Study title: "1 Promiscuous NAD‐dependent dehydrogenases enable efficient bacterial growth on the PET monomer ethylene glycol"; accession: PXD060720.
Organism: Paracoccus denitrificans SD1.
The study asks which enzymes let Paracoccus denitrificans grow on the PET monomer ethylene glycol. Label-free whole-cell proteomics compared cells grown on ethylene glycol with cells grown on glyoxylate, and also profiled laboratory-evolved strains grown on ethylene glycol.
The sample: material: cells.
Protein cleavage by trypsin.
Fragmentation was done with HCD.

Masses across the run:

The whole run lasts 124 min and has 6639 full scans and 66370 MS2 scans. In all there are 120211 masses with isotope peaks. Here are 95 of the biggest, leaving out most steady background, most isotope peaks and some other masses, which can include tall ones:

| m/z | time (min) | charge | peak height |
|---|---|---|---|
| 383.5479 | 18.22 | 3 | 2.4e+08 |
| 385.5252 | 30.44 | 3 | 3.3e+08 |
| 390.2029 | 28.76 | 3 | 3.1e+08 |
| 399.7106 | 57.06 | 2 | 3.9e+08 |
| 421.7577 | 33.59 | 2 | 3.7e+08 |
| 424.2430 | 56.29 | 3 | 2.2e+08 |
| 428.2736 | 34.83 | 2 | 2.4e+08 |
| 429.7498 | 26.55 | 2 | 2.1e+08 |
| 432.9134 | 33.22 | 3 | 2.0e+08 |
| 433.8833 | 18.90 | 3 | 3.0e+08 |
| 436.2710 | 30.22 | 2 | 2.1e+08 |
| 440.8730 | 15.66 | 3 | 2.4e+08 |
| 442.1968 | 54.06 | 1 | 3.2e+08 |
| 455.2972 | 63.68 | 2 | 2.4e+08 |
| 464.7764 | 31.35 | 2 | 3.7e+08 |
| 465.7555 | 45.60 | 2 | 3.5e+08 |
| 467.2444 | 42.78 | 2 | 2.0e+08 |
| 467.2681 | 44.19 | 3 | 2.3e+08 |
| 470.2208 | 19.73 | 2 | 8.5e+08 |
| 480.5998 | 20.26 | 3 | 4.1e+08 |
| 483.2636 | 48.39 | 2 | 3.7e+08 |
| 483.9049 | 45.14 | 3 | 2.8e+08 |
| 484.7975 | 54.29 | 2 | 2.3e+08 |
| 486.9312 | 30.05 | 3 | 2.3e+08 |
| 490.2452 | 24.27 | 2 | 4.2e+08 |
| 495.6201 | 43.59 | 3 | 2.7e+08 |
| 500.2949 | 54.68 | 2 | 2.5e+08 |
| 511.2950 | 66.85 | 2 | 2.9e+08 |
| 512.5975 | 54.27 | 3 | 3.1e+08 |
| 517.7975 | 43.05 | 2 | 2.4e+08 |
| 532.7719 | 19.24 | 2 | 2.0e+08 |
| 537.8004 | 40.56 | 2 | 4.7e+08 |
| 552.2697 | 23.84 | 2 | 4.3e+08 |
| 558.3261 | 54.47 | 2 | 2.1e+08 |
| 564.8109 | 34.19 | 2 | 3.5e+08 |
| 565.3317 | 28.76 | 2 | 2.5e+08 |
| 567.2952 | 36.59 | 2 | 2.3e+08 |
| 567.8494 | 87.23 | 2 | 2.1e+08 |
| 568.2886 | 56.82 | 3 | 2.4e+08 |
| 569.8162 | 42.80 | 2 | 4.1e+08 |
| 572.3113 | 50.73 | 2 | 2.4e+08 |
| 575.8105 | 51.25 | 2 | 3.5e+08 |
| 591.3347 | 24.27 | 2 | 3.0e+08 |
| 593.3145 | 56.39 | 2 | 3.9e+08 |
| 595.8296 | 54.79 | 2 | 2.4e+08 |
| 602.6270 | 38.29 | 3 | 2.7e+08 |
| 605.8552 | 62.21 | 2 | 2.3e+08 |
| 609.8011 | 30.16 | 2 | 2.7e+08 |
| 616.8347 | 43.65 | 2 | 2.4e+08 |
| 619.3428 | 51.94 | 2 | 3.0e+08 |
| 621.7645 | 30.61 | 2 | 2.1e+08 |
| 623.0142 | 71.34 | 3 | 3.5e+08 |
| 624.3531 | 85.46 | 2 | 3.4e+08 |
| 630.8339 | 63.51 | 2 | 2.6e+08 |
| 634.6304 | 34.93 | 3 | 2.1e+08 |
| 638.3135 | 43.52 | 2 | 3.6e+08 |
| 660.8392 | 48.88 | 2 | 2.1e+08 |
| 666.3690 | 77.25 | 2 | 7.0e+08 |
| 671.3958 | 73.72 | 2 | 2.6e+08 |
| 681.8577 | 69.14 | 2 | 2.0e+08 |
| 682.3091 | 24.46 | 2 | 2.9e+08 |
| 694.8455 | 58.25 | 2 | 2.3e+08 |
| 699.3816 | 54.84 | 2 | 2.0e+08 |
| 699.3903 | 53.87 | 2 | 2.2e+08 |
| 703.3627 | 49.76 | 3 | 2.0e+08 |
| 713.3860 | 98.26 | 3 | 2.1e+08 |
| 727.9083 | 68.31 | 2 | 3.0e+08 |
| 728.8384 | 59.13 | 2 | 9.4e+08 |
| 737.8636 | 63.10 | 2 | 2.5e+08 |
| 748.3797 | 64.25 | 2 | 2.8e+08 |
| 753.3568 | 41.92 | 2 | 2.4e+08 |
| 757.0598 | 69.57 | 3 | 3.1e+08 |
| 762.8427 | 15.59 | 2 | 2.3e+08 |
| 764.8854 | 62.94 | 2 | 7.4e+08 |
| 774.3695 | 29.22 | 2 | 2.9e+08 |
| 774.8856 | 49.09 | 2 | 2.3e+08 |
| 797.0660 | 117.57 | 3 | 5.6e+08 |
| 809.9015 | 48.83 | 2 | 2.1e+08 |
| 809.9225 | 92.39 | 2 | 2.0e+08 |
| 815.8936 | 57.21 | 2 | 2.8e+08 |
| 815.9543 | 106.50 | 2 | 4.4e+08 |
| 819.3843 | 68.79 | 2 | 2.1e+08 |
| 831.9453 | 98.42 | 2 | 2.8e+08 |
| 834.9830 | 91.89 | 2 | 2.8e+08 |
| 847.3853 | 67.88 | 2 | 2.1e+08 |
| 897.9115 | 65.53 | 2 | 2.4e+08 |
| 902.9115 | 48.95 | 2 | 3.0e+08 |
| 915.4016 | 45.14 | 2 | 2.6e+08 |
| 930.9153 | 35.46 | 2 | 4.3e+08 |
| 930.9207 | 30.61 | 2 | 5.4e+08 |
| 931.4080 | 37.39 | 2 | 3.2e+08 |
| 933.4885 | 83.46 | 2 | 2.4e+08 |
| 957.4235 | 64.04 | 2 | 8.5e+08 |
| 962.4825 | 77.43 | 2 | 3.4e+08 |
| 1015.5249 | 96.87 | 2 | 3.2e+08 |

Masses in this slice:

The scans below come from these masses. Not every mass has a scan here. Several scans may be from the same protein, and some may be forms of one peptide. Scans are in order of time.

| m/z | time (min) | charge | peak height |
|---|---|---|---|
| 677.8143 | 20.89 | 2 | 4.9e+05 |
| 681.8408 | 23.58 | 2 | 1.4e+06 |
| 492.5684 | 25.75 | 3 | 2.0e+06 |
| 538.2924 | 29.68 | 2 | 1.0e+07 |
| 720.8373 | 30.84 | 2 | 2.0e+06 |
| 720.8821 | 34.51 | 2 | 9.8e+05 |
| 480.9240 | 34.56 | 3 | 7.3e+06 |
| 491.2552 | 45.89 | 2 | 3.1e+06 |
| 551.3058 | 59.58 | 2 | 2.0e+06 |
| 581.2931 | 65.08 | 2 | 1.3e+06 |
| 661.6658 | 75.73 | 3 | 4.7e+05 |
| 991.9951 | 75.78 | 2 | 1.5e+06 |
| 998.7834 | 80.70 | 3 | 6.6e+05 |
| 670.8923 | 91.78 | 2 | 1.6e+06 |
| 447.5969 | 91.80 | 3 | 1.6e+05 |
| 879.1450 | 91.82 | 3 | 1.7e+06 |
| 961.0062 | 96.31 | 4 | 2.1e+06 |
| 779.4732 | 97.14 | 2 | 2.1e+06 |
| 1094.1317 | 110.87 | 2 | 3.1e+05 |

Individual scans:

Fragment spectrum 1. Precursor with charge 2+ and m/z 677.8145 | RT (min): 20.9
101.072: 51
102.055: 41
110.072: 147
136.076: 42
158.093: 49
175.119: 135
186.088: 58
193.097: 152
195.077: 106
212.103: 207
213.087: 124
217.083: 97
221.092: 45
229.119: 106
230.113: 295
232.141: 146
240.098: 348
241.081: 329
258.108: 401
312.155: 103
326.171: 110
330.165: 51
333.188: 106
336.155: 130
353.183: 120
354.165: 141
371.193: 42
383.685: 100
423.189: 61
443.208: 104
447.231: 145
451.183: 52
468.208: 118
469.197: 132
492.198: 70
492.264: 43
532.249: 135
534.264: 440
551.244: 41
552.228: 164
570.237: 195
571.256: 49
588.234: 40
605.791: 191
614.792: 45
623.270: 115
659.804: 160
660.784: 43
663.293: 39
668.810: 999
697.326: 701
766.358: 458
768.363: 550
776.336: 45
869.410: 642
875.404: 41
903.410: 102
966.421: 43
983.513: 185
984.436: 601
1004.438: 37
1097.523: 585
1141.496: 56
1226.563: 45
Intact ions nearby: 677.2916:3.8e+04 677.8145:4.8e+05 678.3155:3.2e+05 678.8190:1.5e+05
Assignment: QELDTAYSNTGR (99%)
Ions assigned: a(1) at 101.072 | imm E at 102.055 | imm Y at 136.076 | y(1)-NH3 at 158.093 | y(1) at 175.119 | DT internal at 217.083 | LD internal at 229.119 | a(2) at 230.113 | y(2) at 232.141 | b(2)-H2O at 240.098 | b(2)-NH3 at 241.081 | b(2) at 258.108 | LDT-H2O internal at 312.155 | LDT internal at 330.165 | y(3) at 333.188 | TAY internal at 336.155 | b(3)-H2O at 353.183 | b(3)-NH3 at 354.165 | b(3) at 371.193 | TAYS internal at 423.189 | y(4) at 447.231 | DTAY internal at 451.183 | b(4)-H2O at 468.208 | b(4)-NH3 at 469.197 | y(5) at 534.264 | b(5)-NH3 at 570.237 | precursor-H2O++ at 668.810 | y(6) at 697.326 | y(7) at 768.363 | y(8) at 869.410 | y(9)-H2O at 966.421 | y(9) at 984.436 | b(9)-H2O at 1004.438 | y(10) at 1097.523 | y(11) at 1226.563

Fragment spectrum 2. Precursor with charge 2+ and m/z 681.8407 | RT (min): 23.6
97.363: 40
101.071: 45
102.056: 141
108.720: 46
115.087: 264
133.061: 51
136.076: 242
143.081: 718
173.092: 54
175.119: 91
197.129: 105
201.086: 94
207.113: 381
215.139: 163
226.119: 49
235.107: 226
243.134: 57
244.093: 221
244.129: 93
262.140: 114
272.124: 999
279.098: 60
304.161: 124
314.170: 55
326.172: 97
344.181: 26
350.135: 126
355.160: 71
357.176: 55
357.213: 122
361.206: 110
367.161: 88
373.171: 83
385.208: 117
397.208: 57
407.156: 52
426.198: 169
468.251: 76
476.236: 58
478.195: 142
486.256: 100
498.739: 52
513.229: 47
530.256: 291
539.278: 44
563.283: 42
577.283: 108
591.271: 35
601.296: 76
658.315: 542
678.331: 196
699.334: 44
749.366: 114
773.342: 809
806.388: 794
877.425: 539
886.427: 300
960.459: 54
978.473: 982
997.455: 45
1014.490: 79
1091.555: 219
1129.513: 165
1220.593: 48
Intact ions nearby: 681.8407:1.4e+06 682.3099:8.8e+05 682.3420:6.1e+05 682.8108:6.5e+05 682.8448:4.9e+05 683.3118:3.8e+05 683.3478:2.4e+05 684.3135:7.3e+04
Assignment: AAEITAGATTDVDK (99%)
Ions assigned: imm E at 102.056 | a(2) at 115.087 | b(2) at 143.081 | TA internal at 173.092 | IT-H2O internal at 197.129 | AE internal at 201.086 | IT internal at 215.139 | EI internal at 243.134 | a(3) at 244.129 | y(2) at 262.140 | b(3) at 272.124 | AEI internal at 314.170 | y(3)-NH3 at 344.181 | a(4) at 357.213 | y(3) at 361.206 | b(4) at 385.208 | y(4) at 476.236 | b(5) at 486.256 | b(6)-H2O at 539.278 | y(5) at 577.283 | y(6) at 678.331 | y(7) at 749.366 | y(8) at 806.388 | y(9) at 877.425 | y(10)-H2O at 960.459 | y(10) at 978.473 | y(11) at 1091.555 | y(12) at 1220.593
Likely co-fragmented peptide: AYDQIDGAPEER, 2+, precursor 682.31. Ions: y(1) at 175.119 | b(2) at 235.107 | y(2) at 304.161 | b(3) at 350.135 | b(4) at 478.195 | y(4) at 530.256 | y(5) at 601.296 | y(6) at 658.315 | y(7) at 773.342 | y(8) at 886.427 | y(9) at 1014.490 | y(10) at 1129.513

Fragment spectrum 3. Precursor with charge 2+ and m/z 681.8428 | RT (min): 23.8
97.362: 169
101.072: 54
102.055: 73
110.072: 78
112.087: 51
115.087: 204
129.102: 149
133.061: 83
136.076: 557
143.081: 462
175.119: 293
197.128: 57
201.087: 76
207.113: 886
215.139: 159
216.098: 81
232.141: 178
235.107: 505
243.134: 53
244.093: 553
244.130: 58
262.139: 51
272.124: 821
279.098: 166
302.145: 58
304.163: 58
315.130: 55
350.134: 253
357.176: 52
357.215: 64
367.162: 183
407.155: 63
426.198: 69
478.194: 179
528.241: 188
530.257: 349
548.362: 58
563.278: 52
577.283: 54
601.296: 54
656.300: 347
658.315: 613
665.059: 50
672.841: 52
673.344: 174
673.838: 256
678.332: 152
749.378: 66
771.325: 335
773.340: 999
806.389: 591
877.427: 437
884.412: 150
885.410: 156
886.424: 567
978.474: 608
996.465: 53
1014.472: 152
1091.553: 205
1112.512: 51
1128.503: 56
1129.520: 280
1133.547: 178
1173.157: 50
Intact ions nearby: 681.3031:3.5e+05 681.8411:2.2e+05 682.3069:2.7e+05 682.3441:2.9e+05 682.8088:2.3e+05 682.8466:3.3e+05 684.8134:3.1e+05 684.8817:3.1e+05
The same precursor as scan 2 and at about the same time. Recurring here: that scan's b(3), y(2), y(5), y(6), y(8), y(9), y(10) and y(11).
Assignment: AAEITAGATTDVDK (99%)
Ions assigned: imm E at 102.055 | a(2) at 115.087 | y(1)-H2O at 129.102 | b(2) at 143.081 | a(3) at 244.130 | y(2) at 262.139 | b(3) at 272.124 | y(5) at 577.283 | precursor-H2O++ at 672.841 | y(6) at 678.332 | y(8) at 806.389 | y(9) at 877.427 | y(10) at 978.474 | y(11) at 1091.553
Likely co-fragmented peptide: AYDQIDGAPEER, 2+, precursor 682.31. Ions: y(1) at 175.119 | b(2) at 235.107 | y(2) at 304.163 | b(3) at 350.134 | b(4) at 478.194 | y(4) at 530.257 | y(5) at 601.296 | y(6) at 658.315 | y(7) at 773.340 | y(8) at 886.424

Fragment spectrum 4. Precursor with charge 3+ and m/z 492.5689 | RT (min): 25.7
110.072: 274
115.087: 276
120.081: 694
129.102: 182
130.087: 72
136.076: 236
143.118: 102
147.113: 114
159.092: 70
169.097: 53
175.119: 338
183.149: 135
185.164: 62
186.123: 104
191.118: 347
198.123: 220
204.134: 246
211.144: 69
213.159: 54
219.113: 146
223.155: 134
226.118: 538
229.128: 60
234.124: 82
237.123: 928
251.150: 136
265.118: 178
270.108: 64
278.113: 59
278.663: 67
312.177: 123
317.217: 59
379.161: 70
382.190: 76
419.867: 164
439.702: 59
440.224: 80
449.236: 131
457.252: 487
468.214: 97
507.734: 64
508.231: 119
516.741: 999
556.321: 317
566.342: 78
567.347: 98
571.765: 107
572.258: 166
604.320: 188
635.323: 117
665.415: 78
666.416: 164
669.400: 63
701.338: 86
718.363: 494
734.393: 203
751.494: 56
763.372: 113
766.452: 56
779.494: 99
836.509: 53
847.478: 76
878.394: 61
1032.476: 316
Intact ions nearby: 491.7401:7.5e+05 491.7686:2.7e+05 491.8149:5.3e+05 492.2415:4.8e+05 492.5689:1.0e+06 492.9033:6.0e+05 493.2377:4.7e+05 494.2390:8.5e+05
Assignment: FAPQPGDWQHHR (99%)
Ions assigned: imm H at 110.072 | imm F at 120.081 | imm W at 159.092 | y(1) at 175.119 | a(2) at 191.118 | b(2) at 219.113 | PGD internal at 270.108 | y(2) at 312.177 | y(5)++ at 382.190 | y(10)+++ at 419.867 | y(6)++ at 439.702 | y(3) at 449.236 | y(7)++ at 468.214 | y(8)-H2O++ at 507.734 | y(8)-NH3++ at 508.231 | y(8)++ at 516.741 | y(9)-H2O++ at 571.765 | y(9)-NH3++ at 572.258 | y(5) at 763.372 | y(6) at 878.394 | y(8) at 1032.476

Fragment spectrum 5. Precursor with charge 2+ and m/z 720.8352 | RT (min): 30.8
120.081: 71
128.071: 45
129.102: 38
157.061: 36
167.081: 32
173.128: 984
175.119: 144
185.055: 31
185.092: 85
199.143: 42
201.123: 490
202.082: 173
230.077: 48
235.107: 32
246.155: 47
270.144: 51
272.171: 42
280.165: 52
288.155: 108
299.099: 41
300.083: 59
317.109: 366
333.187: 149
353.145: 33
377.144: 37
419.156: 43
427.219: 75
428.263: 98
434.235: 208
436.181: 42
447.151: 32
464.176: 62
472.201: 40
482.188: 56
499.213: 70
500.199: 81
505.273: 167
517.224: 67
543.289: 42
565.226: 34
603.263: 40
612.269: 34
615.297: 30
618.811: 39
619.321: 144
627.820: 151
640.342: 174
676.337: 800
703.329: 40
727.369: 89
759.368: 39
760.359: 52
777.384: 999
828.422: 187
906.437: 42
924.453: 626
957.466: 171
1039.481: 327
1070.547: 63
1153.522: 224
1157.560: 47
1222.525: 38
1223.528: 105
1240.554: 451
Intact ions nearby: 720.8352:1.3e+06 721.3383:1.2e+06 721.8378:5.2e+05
Assignment: SLSNDFTGNATSAR (90%)
Ions assigned: imm F at 120.081 | a(2) at 173.128 | y(1) at 175.119 | b(2) at 201.123 | SN internal at 202.082 | ND internal at 230.077 | y(2) at 246.155 | b(3)-H2O at 270.144 | b(3) at 288.155 | SND-H2O internal at 299.099 | SND internal at 317.109 | y(3) at 333.187 | NDF internal at 377.144 | y(4) at 434.235 | SNDF internal at 464.176 | b(5)-H2O at 499.213 | b(5)-NH3 at 500.199 | y(5) at 505.273 | b(5) at 517.224 | y(12)-NH3++ at 612.269 | y(6) at 619.321 | y(7) at 676.337 | y(8)-H2O at 759.368 | y(8)-NH3 at 760.359 | y(8) at 777.384 | y(9)-H2O at 906.437 | y(9) at 924.453 | y(10) at 1039.481 | y(11) at 1153.522 | y(12)-NH3 at 1223.528 | y(12) at 1240.554

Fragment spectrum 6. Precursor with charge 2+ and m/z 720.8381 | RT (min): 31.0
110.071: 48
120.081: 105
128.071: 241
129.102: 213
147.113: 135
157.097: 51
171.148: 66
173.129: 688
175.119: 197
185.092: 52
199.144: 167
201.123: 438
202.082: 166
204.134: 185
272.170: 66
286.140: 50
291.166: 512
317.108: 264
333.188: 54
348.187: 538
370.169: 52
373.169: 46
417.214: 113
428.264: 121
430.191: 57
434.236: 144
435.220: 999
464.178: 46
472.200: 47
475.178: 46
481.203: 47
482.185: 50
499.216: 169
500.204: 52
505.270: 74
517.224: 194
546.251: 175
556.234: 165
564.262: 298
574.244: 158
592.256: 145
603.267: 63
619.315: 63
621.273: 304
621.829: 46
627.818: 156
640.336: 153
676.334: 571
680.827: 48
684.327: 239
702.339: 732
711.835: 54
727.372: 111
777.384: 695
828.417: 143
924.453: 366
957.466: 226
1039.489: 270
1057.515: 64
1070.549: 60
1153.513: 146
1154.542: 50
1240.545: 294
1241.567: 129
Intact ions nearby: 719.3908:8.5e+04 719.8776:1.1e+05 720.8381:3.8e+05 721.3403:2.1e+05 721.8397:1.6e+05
Same precursor as scan 5 and at about the same time. The peaks in common include that scan's y(4), y(5), y(6), y(7), y(8), y(9), y(11) and y(12).
Assignment: SLSNDFTGNATSAR (99%)
Ions assigned: imm F at 120.081 | a(2) at 173.129 | y(1) at 175.119 | b(2) at 201.123 | SND internal at 317.108 | y(3) at 333.188 | LSND internal at 430.191 | y(4) at 434.236 | SNDF internal at 464.178 | b(5)-H2O at 499.216 | y(5) at 505.270 | b(5) at 517.224 | y(6) at 619.315 | y(7) at 676.334 | precursor-H2O++ at 711.835 | y(8) at 777.384 | y(9) at 924.453 | y(11) at 1153.513 | y(12) at 1240.545

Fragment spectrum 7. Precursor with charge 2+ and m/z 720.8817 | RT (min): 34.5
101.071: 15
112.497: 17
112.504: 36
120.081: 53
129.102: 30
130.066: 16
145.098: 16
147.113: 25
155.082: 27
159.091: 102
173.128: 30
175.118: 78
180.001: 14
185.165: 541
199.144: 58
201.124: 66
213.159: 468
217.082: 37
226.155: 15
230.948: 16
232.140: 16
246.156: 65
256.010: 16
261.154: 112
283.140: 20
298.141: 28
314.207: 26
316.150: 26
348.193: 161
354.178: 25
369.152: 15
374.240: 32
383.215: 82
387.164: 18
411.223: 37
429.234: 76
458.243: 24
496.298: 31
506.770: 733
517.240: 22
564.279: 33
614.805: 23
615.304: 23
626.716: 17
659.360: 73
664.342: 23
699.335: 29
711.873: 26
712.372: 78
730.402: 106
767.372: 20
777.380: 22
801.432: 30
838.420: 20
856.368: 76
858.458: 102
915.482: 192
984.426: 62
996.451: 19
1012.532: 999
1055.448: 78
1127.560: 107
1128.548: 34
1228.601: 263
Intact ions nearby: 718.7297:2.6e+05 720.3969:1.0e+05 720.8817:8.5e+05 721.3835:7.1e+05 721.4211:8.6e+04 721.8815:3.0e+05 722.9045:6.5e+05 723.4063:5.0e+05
Assignment: IVTDPGGAAYLHAR (99%)
Ions assigned: PG internal at 155.082 | VT-CO internal at 173.128 | y(1) at 175.118 | a(2) at 185.165 | VT internal at 201.124 | b(2) at 213.159 | TD internal at 217.082 | y(2) at 246.156 | PGGA internal at 283.140 | VTD-H2O internal at 298.141 | b(3) at 314.207 | VTD internal at 316.150 | AYL internal at 348.193 | PGGAA internal at 354.178 | y(3) at 383.215 | b(4)-H2O at 411.223 | b(4) at 429.234 | y(9)++ at 458.243 | y(4) at 496.298 | y(10)++ at 506.770 | PGGAAY internal at 517.240 | y(11)++ at 564.279 | y(12)++ at 614.805 | y(12)++ iso1 at 615.304 | y(5) at 659.360 | y(13)++ at 664.342 | precursor-H2O++ at 711.873 | precursor-NH3++ at 712.372 | y(6) at 730.402 | y(7) at 801.432 | y(8) at 858.458 | y(9) at 915.482 | y(10) at 1012.532 | y(11) at 1127.560 | y(12) at 1228.601

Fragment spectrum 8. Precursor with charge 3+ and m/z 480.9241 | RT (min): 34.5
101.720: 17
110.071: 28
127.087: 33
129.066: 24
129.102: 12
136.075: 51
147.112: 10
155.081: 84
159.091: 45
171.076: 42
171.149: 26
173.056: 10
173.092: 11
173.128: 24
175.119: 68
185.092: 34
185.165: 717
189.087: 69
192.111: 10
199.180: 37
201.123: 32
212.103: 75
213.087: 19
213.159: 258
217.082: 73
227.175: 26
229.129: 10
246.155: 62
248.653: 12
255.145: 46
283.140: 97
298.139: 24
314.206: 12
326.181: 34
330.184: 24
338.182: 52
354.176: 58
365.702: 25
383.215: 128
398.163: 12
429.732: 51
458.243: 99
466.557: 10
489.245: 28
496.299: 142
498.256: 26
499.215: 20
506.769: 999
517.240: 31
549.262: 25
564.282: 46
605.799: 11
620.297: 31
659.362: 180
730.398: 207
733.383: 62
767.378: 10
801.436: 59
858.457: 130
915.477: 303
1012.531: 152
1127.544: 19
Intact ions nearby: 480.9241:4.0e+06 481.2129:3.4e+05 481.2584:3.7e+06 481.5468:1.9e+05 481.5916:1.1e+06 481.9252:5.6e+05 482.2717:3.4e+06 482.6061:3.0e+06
Same neutral mass as scan 7, at another charge and at about the same time. Shared peaks include scan 7's y(6), y(7), y(8), y(9), y(9)++, y(10), y(10)++ and y(11)++.
Assignment: IVTDPGGAAYLHAR (99%)
Ions assigned: imm H at 110.071 | PG-CO internal at 127.087 | GA internal at 129.066 | imm Y at 136.075 | PG internal at 155.081 | VT-CO internal at 173.128 | y(1) at 175.119 | DP-CO internal at 185.092 | a(2) at 185.165 | TD-CO internal at 189.087 | y(3)++ at 192.111 | VT internal at 201.123 | PGG internal at 212.103 | DP internal at 213.087 | b(2) at 213.159 | TD internal at 217.082 | y(2)-NH3 at 229.129 | y(2) at 246.155 | y(4)++ at 248.653 | PGGA internal at 283.140 | b(3) at 314.206 | y(5)++ at 330.184 | PGGAA internal at 354.176 | y(6)++ at 365.702 | y(3) at 383.215 | y(8)++ at 429.732 | y(9)++ at 458.243 | y(4) at 496.299 | y(10)-NH3++ at 498.256 | y(10)++ at 506.769 | PGGAAY internal at 517.240 | y(11)++ at 564.282 | y(12)-H2O++ at 605.799 | y(5) at 659.362 | y(6) at 730.398 | y(7) at 801.436 | y(8) at 858.457 | y(9) at 915.477 | y(10) at 1012.531

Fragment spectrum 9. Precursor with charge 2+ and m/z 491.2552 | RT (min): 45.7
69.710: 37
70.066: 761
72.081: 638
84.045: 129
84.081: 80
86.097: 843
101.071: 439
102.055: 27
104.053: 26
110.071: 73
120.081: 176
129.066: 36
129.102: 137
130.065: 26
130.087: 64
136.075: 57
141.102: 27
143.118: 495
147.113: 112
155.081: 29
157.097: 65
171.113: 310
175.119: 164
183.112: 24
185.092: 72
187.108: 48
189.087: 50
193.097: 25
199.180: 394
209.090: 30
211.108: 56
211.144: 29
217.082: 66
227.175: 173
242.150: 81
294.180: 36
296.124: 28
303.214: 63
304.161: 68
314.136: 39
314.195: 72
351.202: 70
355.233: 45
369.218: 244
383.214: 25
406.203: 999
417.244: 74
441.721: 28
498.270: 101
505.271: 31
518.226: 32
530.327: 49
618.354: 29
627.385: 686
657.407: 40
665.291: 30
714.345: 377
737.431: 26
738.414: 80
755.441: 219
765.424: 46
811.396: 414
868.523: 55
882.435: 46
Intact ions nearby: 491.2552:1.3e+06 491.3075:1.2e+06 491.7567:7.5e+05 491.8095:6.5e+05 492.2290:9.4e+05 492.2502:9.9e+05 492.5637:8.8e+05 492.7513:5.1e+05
Assignment: VAPSEFGFK (99%)
Ions assigned: imm P at 70.066 | imm V at 72.081 | imm E-H2O at 84.045 | imm K-NH3 at 84.081 | imm E at 102.055 | imm F at 120.081 | y(1)-H2O at 129.102 | y(1)-NH3 at 130.087 | a(2) at 143.118 | y(1) at 147.113 | PS-CO internal at 157.097 | b(2) at 171.113 | PS internal at 185.092 | SE-CO internal at 189.087 | SE internal at 217.082 | y(2) at 294.180 | PSE-H2O internal at 296.124 | PSE internal at 314.136 | y(3) at 351.202 | y(7)++ at 406.203 | y(8)++ at 441.721 | y(4) at 498.270 | PSEFG internal at 518.226 | PSEFGF internal at 665.291 | y(6) at 714.345 | y(7) at 811.396 | y(8) at 882.435

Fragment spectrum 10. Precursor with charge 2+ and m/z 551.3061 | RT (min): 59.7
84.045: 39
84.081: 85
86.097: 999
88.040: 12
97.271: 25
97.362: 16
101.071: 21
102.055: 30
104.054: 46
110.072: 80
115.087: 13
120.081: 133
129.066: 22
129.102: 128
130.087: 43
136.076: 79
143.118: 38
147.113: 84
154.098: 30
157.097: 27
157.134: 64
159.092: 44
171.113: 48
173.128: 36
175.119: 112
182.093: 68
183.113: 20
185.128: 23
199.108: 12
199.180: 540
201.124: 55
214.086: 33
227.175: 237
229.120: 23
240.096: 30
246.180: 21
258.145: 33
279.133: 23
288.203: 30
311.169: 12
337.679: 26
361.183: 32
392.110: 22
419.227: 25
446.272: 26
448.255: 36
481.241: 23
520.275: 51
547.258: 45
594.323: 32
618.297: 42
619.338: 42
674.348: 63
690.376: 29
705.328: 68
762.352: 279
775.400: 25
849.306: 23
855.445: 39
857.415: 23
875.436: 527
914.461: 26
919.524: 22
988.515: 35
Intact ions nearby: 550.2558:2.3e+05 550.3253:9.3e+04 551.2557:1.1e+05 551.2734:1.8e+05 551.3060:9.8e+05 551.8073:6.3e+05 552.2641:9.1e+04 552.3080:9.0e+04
Assignment: LILGSAWGER (99%)
Ions assigned: imm E-H2O at 84.045 | imm L/I at 86.097 | imm E at 102.055 | LG-CO internal at 143.118 | imm W at 159.092 | LG internal at 171.113 | y(1) at 175.119 | a(2) at 199.180 | b(2) at 227.175 | LGS internal at 258.145 | y(3) at 361.183 | y(4) at 547.258 | y(5) at 618.297 | y(6) at 705.328 | y(7) at 762.352 | y(8)-H2O at 857.415 | y(8) at 875.436 | y(9) at 988.515

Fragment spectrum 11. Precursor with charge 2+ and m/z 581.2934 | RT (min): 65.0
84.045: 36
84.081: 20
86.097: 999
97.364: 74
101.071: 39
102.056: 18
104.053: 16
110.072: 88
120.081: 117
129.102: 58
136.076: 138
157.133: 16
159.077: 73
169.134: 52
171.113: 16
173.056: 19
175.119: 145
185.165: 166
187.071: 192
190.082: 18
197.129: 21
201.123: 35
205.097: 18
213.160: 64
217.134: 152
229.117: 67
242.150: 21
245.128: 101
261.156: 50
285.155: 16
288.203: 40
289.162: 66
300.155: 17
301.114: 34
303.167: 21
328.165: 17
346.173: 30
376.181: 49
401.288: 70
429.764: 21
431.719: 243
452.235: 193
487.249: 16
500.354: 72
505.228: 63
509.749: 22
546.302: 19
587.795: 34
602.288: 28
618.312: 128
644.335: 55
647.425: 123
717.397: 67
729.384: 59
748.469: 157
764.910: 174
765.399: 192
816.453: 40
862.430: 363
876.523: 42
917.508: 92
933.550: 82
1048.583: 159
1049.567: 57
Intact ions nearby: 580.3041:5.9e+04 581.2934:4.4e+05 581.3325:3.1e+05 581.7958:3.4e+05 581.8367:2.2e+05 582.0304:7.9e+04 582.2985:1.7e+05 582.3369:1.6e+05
Assignment: DALPFLEDGGK (99%)
Ions assigned: imm E-H2O at 84.045 | imm K-NH3 at 84.081 | imm L/I at 86.097 | imm E at 102.056 | imm F at 120.081 | y(1)-H2O at 129.102 | a(2) at 159.077 | DG internal at 173.056 | b(2) at 187.071 | PF-CO internal at 217.134 | PF internal at 245.128 | y(3) at 261.156 | b(3) at 300.155 | y(4) at 376.181 | y(8)++ at 431.719 | y(5) at 505.228 | y(6) at 618.312 | y(8) at 862.430

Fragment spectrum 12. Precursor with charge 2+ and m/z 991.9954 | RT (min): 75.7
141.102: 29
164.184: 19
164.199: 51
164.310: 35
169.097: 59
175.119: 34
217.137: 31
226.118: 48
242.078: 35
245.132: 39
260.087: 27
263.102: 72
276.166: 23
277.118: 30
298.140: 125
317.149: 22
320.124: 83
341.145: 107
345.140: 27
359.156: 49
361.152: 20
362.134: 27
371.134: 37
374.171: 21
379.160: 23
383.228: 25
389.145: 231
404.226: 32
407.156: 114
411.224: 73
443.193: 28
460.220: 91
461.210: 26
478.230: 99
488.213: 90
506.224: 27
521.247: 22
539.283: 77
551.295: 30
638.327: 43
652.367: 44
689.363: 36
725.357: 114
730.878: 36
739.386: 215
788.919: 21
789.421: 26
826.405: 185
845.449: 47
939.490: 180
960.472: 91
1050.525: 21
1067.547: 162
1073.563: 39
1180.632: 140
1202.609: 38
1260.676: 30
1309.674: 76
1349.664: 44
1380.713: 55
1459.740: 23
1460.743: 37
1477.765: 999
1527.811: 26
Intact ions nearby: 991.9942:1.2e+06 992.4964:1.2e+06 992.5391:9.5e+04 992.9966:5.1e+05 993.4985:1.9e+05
Assignment: FDGSVPAELQLTSSFQTR (99%)
Ions assigned: PA-CO internal at 141.102 | PA internal at 169.097 | y(1) at 175.119 | DGS-H2O internal at 242.078 | DGS internal at 260.087 | b(2) at 263.102 | y(2) at 276.166 | PAE internal at 298.140 | b(3) at 320.124 | DGSV internal at 359.156 | a(4) at 379.160 | b(4)-H2O at 389.145 | y(3) at 404.226 | b(4) at 407.156 | PAEL internal at 411.224 | a(5) at 478.230 | b(5)-H2O at 488.213 | b(5) at 506.224 | PAELQ internal at 539.283 | y(4) at 551.295 | y(5) at 638.327 | PAELQL internal at 652.367 | y(6) at 725.357 | y(13)-NH3++ at 730.878 | y(13)++ at 739.386 | y(14)++ at 788.919 | y(14)++ iso1 at 789.421 | y(7) at 826.405 | y(8) at 939.490 | y(9)-NH3 at 1050.525 | y(9) at 1067.547 | y(10) at 1180.632 | y(11) at 1309.674 | y(12) at 1380.713 | y(13)-NH3 at 1460.743 | y(13) at 1477.765

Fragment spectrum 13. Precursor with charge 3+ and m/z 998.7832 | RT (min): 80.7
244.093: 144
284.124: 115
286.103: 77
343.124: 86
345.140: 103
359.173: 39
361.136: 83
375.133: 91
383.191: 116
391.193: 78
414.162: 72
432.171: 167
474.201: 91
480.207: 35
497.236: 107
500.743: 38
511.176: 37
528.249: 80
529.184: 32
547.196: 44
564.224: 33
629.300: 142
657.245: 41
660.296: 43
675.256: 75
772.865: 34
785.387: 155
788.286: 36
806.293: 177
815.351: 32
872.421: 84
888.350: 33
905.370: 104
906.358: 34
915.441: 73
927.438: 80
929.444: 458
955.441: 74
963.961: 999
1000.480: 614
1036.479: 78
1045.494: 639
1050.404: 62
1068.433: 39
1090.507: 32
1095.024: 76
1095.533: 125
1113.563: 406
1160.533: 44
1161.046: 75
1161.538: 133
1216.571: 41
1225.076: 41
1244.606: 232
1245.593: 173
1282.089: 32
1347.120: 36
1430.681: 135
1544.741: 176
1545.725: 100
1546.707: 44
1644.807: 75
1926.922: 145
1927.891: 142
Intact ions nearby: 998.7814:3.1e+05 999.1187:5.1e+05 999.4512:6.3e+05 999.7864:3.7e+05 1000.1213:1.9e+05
Assignment: DSTGADQMVYPGEVNWMIAGSGVTHSER (99%)
Ions assigned: DQ internal at 244.093 | PGE internal at 284.124 | b(3)-H2O at 286.103 | b(4)-H2O at 343.124 | TGAD internal at 345.140 | QMV internal at 359.173 | b(4) at 361.136 | DQM internal at 375.133 | PGEV internal at 383.191 | y(3) at 391.193 | b(5)-H2O at 414.162 | b(5) at 432.171 | DQMV internal at 474.201 | PGEVN internal at 497.236 | y(10)++ at 500.743 | y(4) at 528.249 | b(6)-H2O at 529.184 | b(6) at 547.196 | y(5) at 629.300 | b(7)-H2O at 657.245 | b(7) at 675.256 | y(14)++ at 772.865 | y(7) at 785.387 | b(8)-H2O at 788.286 | b(8) at 806.293 | y(8) at 872.421 | b(9)-NH3 at 888.350 | b(9) at 905.370 | y(17)++ at 915.441 | y(9) at 929.444 | y(18)-NH3++ at 955.441 | y(18)++ at 963.961 | y(10) at 1000.480 | y(19)-H2O++ at 1036.479 | y(19)++ at 1045.494 | b(10)-H2O at 1050.404 | b(10) at 1068.433 | y(20)++ at 1095.024 | y(20)++ iso1 at 1095.533 | y(11) at 1113.563 | y(21)++ at 1160.533 | y(12) at 1244.606 | y(23)++ at 1282.089 | y(13) at 1430.681 | y(14) at 1544.741 | y(18) at 1926.922

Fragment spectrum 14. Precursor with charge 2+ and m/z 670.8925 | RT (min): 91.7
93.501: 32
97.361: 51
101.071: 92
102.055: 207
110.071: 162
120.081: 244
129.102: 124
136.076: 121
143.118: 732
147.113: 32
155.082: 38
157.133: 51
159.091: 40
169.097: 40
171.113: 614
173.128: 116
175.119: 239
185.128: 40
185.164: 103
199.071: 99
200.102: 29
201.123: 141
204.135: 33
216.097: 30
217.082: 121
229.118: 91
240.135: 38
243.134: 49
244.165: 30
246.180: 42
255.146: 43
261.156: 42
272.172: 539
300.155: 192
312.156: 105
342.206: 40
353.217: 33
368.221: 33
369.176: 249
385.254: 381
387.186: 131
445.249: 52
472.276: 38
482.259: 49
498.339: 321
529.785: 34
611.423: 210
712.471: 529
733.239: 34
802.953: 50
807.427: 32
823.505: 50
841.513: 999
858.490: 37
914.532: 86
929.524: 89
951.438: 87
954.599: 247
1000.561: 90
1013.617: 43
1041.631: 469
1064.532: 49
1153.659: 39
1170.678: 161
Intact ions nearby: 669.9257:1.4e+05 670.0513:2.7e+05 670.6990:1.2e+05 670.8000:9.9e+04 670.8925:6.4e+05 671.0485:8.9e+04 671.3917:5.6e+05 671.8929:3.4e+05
Assignment: GLESIETLIIPR (99%)
Ions assigned: imm E at 102.055 | a(2) at 143.118 | b(2) at 171.113 | SI-CO internal at 173.128 | y(1) at 175.119 | ES-H2O internal at 199.071 | SI internal at 201.123 | ES internal at 217.082 | LE internal at 243.134 | y(2)-NH3 at 255.146 | y(2) at 272.172 | b(3) at 300.155 | b(4)-H2O at 369.176 | y(3) at 385.254 | b(4) at 387.186 | b(5)-H2O at 482.259 | y(4) at 498.339 | y(5) at 611.423 | y(6) at 712.471 | y(7)-H2O at 823.505 | y(7) at 841.513 | y(8) at 954.599 | y(9) at 1041.631 | y(10) at 1170.678

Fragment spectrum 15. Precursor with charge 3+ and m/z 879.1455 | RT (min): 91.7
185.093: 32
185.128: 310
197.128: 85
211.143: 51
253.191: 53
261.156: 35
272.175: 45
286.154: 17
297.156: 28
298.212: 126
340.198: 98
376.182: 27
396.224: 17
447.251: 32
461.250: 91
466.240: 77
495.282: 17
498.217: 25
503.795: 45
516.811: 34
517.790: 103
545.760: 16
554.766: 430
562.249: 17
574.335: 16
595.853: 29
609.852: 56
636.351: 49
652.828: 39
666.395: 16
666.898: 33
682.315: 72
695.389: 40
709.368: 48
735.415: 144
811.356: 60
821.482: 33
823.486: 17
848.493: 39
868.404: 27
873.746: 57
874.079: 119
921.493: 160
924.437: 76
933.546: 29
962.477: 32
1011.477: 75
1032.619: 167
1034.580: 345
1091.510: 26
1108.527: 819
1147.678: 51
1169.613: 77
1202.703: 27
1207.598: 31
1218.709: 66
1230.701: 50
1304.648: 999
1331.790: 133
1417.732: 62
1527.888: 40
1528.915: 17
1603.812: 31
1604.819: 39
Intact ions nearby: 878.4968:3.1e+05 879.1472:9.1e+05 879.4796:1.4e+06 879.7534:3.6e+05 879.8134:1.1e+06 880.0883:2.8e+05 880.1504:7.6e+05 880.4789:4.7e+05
Assignment: IALPGGKPAQVWLPVPSLETDYQR (99%)
Ions assigned: PS internal at 185.093 | b(2) at 185.128 | PV internal at 197.128 | LP internal at 211.143 | y(2)-NH3 at 286.154 | PAQ internal at 297.156 | b(3) at 298.212 | PGGK internal at 340.198 | PAQV internal at 396.224 | y(3) at 466.240 | b(11)++ at 516.811 | y(9)-H2O++ at 545.760 | y(9)++ at 554.766 | b(12)++ at 609.852 | y(11)++ at 652.828 | b(13)++ at 666.395 | y(5) at 682.315 | PAQVWL internal at 695.389 | y(12)++ at 709.368 | y(6) at 811.356 | y(7) at 924.437 | b(10) at 933.546 | y(8) at 1011.477 | b(11) at 1032.619 | y(9)-NH3 at 1091.510 | y(9) at 1108.527 | y(21)++ at 1169.613 | y(10) at 1207.598 | b(12) at 1218.709 | y(11) at 1304.648 | b(13) at 1331.790 | y(12) at 1417.732 | b(15) at 1527.888 | y(13) at 1603.812 | y(13) iso1 at 1604.819

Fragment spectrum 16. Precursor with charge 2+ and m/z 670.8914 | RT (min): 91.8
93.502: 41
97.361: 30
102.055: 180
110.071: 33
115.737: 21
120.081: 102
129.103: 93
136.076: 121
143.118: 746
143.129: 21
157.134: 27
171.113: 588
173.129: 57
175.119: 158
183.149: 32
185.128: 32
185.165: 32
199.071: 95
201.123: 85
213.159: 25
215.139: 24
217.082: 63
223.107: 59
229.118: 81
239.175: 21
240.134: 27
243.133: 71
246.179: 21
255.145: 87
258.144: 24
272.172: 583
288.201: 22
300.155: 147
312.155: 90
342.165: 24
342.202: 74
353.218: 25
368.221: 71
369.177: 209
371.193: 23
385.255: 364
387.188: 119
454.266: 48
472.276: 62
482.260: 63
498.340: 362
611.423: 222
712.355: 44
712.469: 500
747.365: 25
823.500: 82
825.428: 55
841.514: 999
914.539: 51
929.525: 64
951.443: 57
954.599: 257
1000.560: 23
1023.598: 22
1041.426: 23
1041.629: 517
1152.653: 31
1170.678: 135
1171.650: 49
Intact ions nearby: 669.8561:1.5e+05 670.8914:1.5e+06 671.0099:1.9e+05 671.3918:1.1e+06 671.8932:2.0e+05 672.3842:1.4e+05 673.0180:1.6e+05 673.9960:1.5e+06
Same precursor as scan 14 and at about the same time. Recurring here: scan 14's y(3), y(4), y(5), y(6), y(7), y(8), y(9) and y(10).
Assignment: GLESIETLIIPR (99%)
Ions assigned: imm E at 102.055 | a(2) at 143.118 | b(2) at 171.113 | SI-CO internal at 173.129 | y(1) at 175.119 | ES-H2O internal at 199.071 | SI internal at 201.123 | TL internal at 215.139 | ES internal at 217.082 | LE internal at 243.133 | y(2)-NH3 at 255.145 | y(2) at 272.172 | b(3) at 300.155 | b(4)-H2O at 369.177 | y(3) at 385.255 | b(4) at 387.188 | b(5)-H2O at 482.260 | y(4) at 498.340 | y(5) at 611.423 | b(7)-H2O at 712.355 | y(6) at 712.469 | y(7)-H2O at 823.500 | b(8)-H2O at 825.428 | y(7) at 841.514 | y(8) at 954.599 | y(9) at 1041.629 | y(10)-H2O at 1152.653 | y(10) at 1170.678

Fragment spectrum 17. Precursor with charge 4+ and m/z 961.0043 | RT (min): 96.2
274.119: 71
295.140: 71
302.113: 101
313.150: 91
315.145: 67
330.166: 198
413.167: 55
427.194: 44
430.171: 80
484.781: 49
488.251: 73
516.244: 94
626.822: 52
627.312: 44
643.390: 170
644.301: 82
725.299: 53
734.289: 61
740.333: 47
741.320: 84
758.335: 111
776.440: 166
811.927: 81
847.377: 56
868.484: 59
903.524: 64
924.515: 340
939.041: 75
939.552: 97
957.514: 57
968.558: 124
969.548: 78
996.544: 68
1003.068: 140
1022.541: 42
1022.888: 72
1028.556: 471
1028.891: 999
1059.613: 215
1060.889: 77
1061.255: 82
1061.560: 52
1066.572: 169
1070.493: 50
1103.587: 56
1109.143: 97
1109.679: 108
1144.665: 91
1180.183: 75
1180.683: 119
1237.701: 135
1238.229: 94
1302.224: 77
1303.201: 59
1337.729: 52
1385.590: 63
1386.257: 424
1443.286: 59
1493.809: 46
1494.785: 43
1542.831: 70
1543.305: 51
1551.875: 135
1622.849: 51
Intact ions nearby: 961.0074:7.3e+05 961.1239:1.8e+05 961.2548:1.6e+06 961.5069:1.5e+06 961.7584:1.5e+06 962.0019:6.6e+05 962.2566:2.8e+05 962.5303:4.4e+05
Assignment: TIDWQNPTNPAEDAAVLQAALRPTGNKPLDGIVAQR (99%)
Ions assigned: DW-CO internal at 274.119 | NPT-H2O internal at 295.140 | DW internal at 302.113 | NPT internal at 313.150 | WQ internal at 315.145 | b(3) at 330.166 | PAED internal at 413.167 | NPTN internal at 427.194 | DWQ internal at 430.171 | y(9)++ at 484.781 | a(4) at 488.251 | b(4) at 516.244 | y(6) at 643.390 | b(5) at 644.301 | b(6)-H2O at 740.333 | b(6)-NH3 at 741.320 | b(6) at 758.335 | y(25)+++ at 868.484 | y(17)++ at 903.524 | y(27)+++ at 924.515 | y(18)++ at 939.041 | y(9) at 968.558 | y(19)++ at 1003.068 | y(30)+++ at 1028.556 | y(30)+++ iso1 at 1028.891 | y(20)++ at 1059.613 | y(31)+++ at 1066.572 | b(9) at 1070.493 | y(21)++ at 1109.143 | y(22)++ at 1144.665 | y(23)++ at 1180.183 | y(23)++ iso1 at 1180.683 | y(24)++ at 1237.701 | y(25)++ at 1302.224 | y(26)++ at 1337.729 | y(27)++ at 1386.257 | y(28)++ at 1443.286 | y(29)++ at 1493.809

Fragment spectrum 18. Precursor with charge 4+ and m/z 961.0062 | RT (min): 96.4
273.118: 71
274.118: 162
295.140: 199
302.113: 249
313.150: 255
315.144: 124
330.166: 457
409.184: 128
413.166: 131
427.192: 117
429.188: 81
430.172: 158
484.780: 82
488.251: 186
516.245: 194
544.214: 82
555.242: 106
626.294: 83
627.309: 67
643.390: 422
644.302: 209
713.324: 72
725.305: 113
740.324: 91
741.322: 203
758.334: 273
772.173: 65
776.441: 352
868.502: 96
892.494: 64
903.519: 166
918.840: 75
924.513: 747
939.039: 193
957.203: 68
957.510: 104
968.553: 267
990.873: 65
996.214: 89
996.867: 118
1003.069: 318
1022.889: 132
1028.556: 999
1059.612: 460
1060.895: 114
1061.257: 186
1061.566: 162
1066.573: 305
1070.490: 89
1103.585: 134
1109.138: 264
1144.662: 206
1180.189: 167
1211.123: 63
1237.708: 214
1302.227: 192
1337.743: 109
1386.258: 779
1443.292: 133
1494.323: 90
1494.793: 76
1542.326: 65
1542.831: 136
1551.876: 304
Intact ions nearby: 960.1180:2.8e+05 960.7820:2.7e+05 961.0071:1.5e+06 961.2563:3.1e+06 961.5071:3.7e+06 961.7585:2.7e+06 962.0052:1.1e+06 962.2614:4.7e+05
The same precursor as scan 17 and at about the same time. Recurring here: that scan's y(24)++, y(25)++, y(26)++, y(27)++, y(27)+++, y(28)++, y(30)+++ and y(31)+++.
Assignment: TIDWQNPTNPAEDAAVLQAALRPTGNKPLDGIVAQR (99%)
Ions assigned: TGN internal at 273.118 | DW-CO internal at 274.118 | NPT-H2O internal at 295.140 | DW internal at 302.113 | NPT internal at 313.150 | WQ internal at 315.144 | b(3) at 330.166 | PAED internal at 413.166 | NPTN internal at 427.192 | WQN internal at 429.188 | DWQ internal at 430.172 | y(9)++ at 484.780 | a(4) at 488.251 | b(4) at 516.245 | DWQN internal at 544.214 | PAEDAA internal at 555.242 | b(5)-H2O at 626.294 | y(6) at 643.390 | b(5) at 644.302 | b(6)-H2O at 740.324 | b(6)-NH3 at 741.322 | y(17)++ at 903.519 | y(27)+++ at 924.513 | y(18)++ at 939.039 | y(9) at 968.553 | y(29)+++ at 996.214 | y(19)++ at 1003.069 | y(30)+++ at 1028.556 | y(20)++ at 1059.612 | y(31)+++ at 1066.573 | b(9) at 1070.490 | y(21)++ at 1109.138 | y(22)++ at 1144.662 | y(23)++ at 1180.189 | y(24)++ at 1237.708 | y(25)++ at 1302.227 | y(26)++ at 1337.743 | y(27)++ at 1386.258 | y(28)++ at 1443.292

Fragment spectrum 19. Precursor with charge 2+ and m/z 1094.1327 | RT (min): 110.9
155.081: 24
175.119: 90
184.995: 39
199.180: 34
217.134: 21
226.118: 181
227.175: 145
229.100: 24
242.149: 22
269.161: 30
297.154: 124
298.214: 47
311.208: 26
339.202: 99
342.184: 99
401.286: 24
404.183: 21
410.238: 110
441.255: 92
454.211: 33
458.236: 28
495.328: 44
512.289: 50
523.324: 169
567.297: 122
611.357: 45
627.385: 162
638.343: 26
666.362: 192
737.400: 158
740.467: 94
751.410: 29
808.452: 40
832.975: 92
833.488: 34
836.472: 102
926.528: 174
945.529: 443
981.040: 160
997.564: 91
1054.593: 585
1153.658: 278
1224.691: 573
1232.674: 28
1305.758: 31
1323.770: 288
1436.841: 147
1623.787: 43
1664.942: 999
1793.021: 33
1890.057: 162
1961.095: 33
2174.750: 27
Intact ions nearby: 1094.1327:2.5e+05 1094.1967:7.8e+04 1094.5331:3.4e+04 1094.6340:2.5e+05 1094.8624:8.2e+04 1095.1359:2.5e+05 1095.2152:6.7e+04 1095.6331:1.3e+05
Assignment: IIAPGAPMLVAVGAGELPELIR (99%)
Ions assigned: PG internal at 155.081 | y(1) at 175.119 | a(2) at 199.180 | APG internal at 226.118 | b(2) at 227.175 | PM internal at 229.100 | APGA internal at 297.154 | b(3) at 298.214 | IAPG internal at 339.202 | PML internal at 342.184 | y(3) at 401.286 | PMLV internal at 441.255 | PGAPM internal at 454.211 | a(6) at 495.328 | PMLVA internal at 512.289 | b(6) at 523.324 | PGAPML internal at 567.297 | PMLVAV internal at 611.357 | y(5) at 627.385 | y(6) at 740.467 | b(8) at 751.410 | y(16)++ at 832.975 | y(8) at 926.528 | y(19)++ at 945.529 | y(20)++ at 981.040 | y(9) at 997.564 | y(10) at 1054.593 | y(11) at 1153.658 | y(12) at 1224.691 | y(13)-H2O at 1305.758 | y(13) at 1323.770 | y(14) at 1436.841 | y(16) at 1664.942 | y(18) at 1793.021 | y(19) at 1890.057 | y(20) at 1961.095

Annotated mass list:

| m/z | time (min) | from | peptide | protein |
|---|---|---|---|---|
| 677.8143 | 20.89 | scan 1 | QELDTAYSNTGR | Esterase/lipase-like protein (A1BCB6) |
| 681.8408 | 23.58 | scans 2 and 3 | AAEITAGATTDVDK | Transglutaminase domain protein (A1B810) |
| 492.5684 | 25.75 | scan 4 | FAPQPGDWQHHR | Transglutaminase domain protein (A1B810) |
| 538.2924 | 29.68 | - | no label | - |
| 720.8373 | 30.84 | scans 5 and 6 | SLSNDFTGNATSAR | Transglutaminase domain protein (A1B810) |
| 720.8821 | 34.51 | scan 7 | IVTDPGGAAYLHAR | Transglutaminase domain protein (A1B810) |
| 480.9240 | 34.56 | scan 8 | IVTDPGGAAYLHAR | Transglutaminase domain protein (A1B810) |
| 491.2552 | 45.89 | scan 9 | VAPSEFGFK | Transglutaminase domain protein (A1B810) |
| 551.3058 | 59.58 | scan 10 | LILGSAWGER | Pirin domain protein (A1B7T6) |
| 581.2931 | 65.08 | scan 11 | DALPFLEDGGK | Pirin domain protein (A1B7T6) |
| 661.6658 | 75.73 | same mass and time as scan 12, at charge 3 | FDGSVPAELQLTSSFQTR | Transglutaminase domain protein (A1B810) |
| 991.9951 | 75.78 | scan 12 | FDGSVPAELQLTSSFQTR | Transglutaminase domain protein (A1B810) |
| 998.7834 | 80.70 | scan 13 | DSTGADQMVYPGEVNWMIAGSGVTHSER | Pirin domain protein (A1B7T6) |
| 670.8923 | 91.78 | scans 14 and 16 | GLESIETLIIPR | Pirin domain protein (A1B7T6) |
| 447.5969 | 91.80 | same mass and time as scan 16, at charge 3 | GLESIETLIIPR | Pirin domain protein (A1B7T6) |
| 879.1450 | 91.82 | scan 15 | IALPGGKPAQVWLPVPSLETDYQR | Transglutaminase domain protein (A1B810) |
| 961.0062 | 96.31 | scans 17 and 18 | TIDWQNPTNPAEDAAVLQAALRPTGNKPLDGIVAQR | Transglutaminase domain protein (A1B810) |
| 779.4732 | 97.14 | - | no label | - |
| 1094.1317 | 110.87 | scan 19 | IIAPGAPMLVAVGAGELPELIR | Esterase/lipase-like protein (A1BCB6) |

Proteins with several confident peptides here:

- Scans 1 and 19: 2 peptides of Esterase/lipase-like protein (Pden_5100, A1BCB6). These scans cover residues 12-23 and 200-221 of its 272 residues.
- Scans 2, 3, 4, 5, 6, 7, 8, 9, 12, 15, 17 and 18: 8 peptides of Transglutaminase domain protein (Pden_3586, A1B810). These scans cover residues 36-47, 52-121, 124-173 and 238-246 of its 363 residues.
- Scans 10, 11, 13, 14 and 16: 4 peptides of Pirin domain protein (Pden_3510, A1B7T6). These scans cover residues 16-27, 93-120, 158-168 and 172-181 of its 314 residues.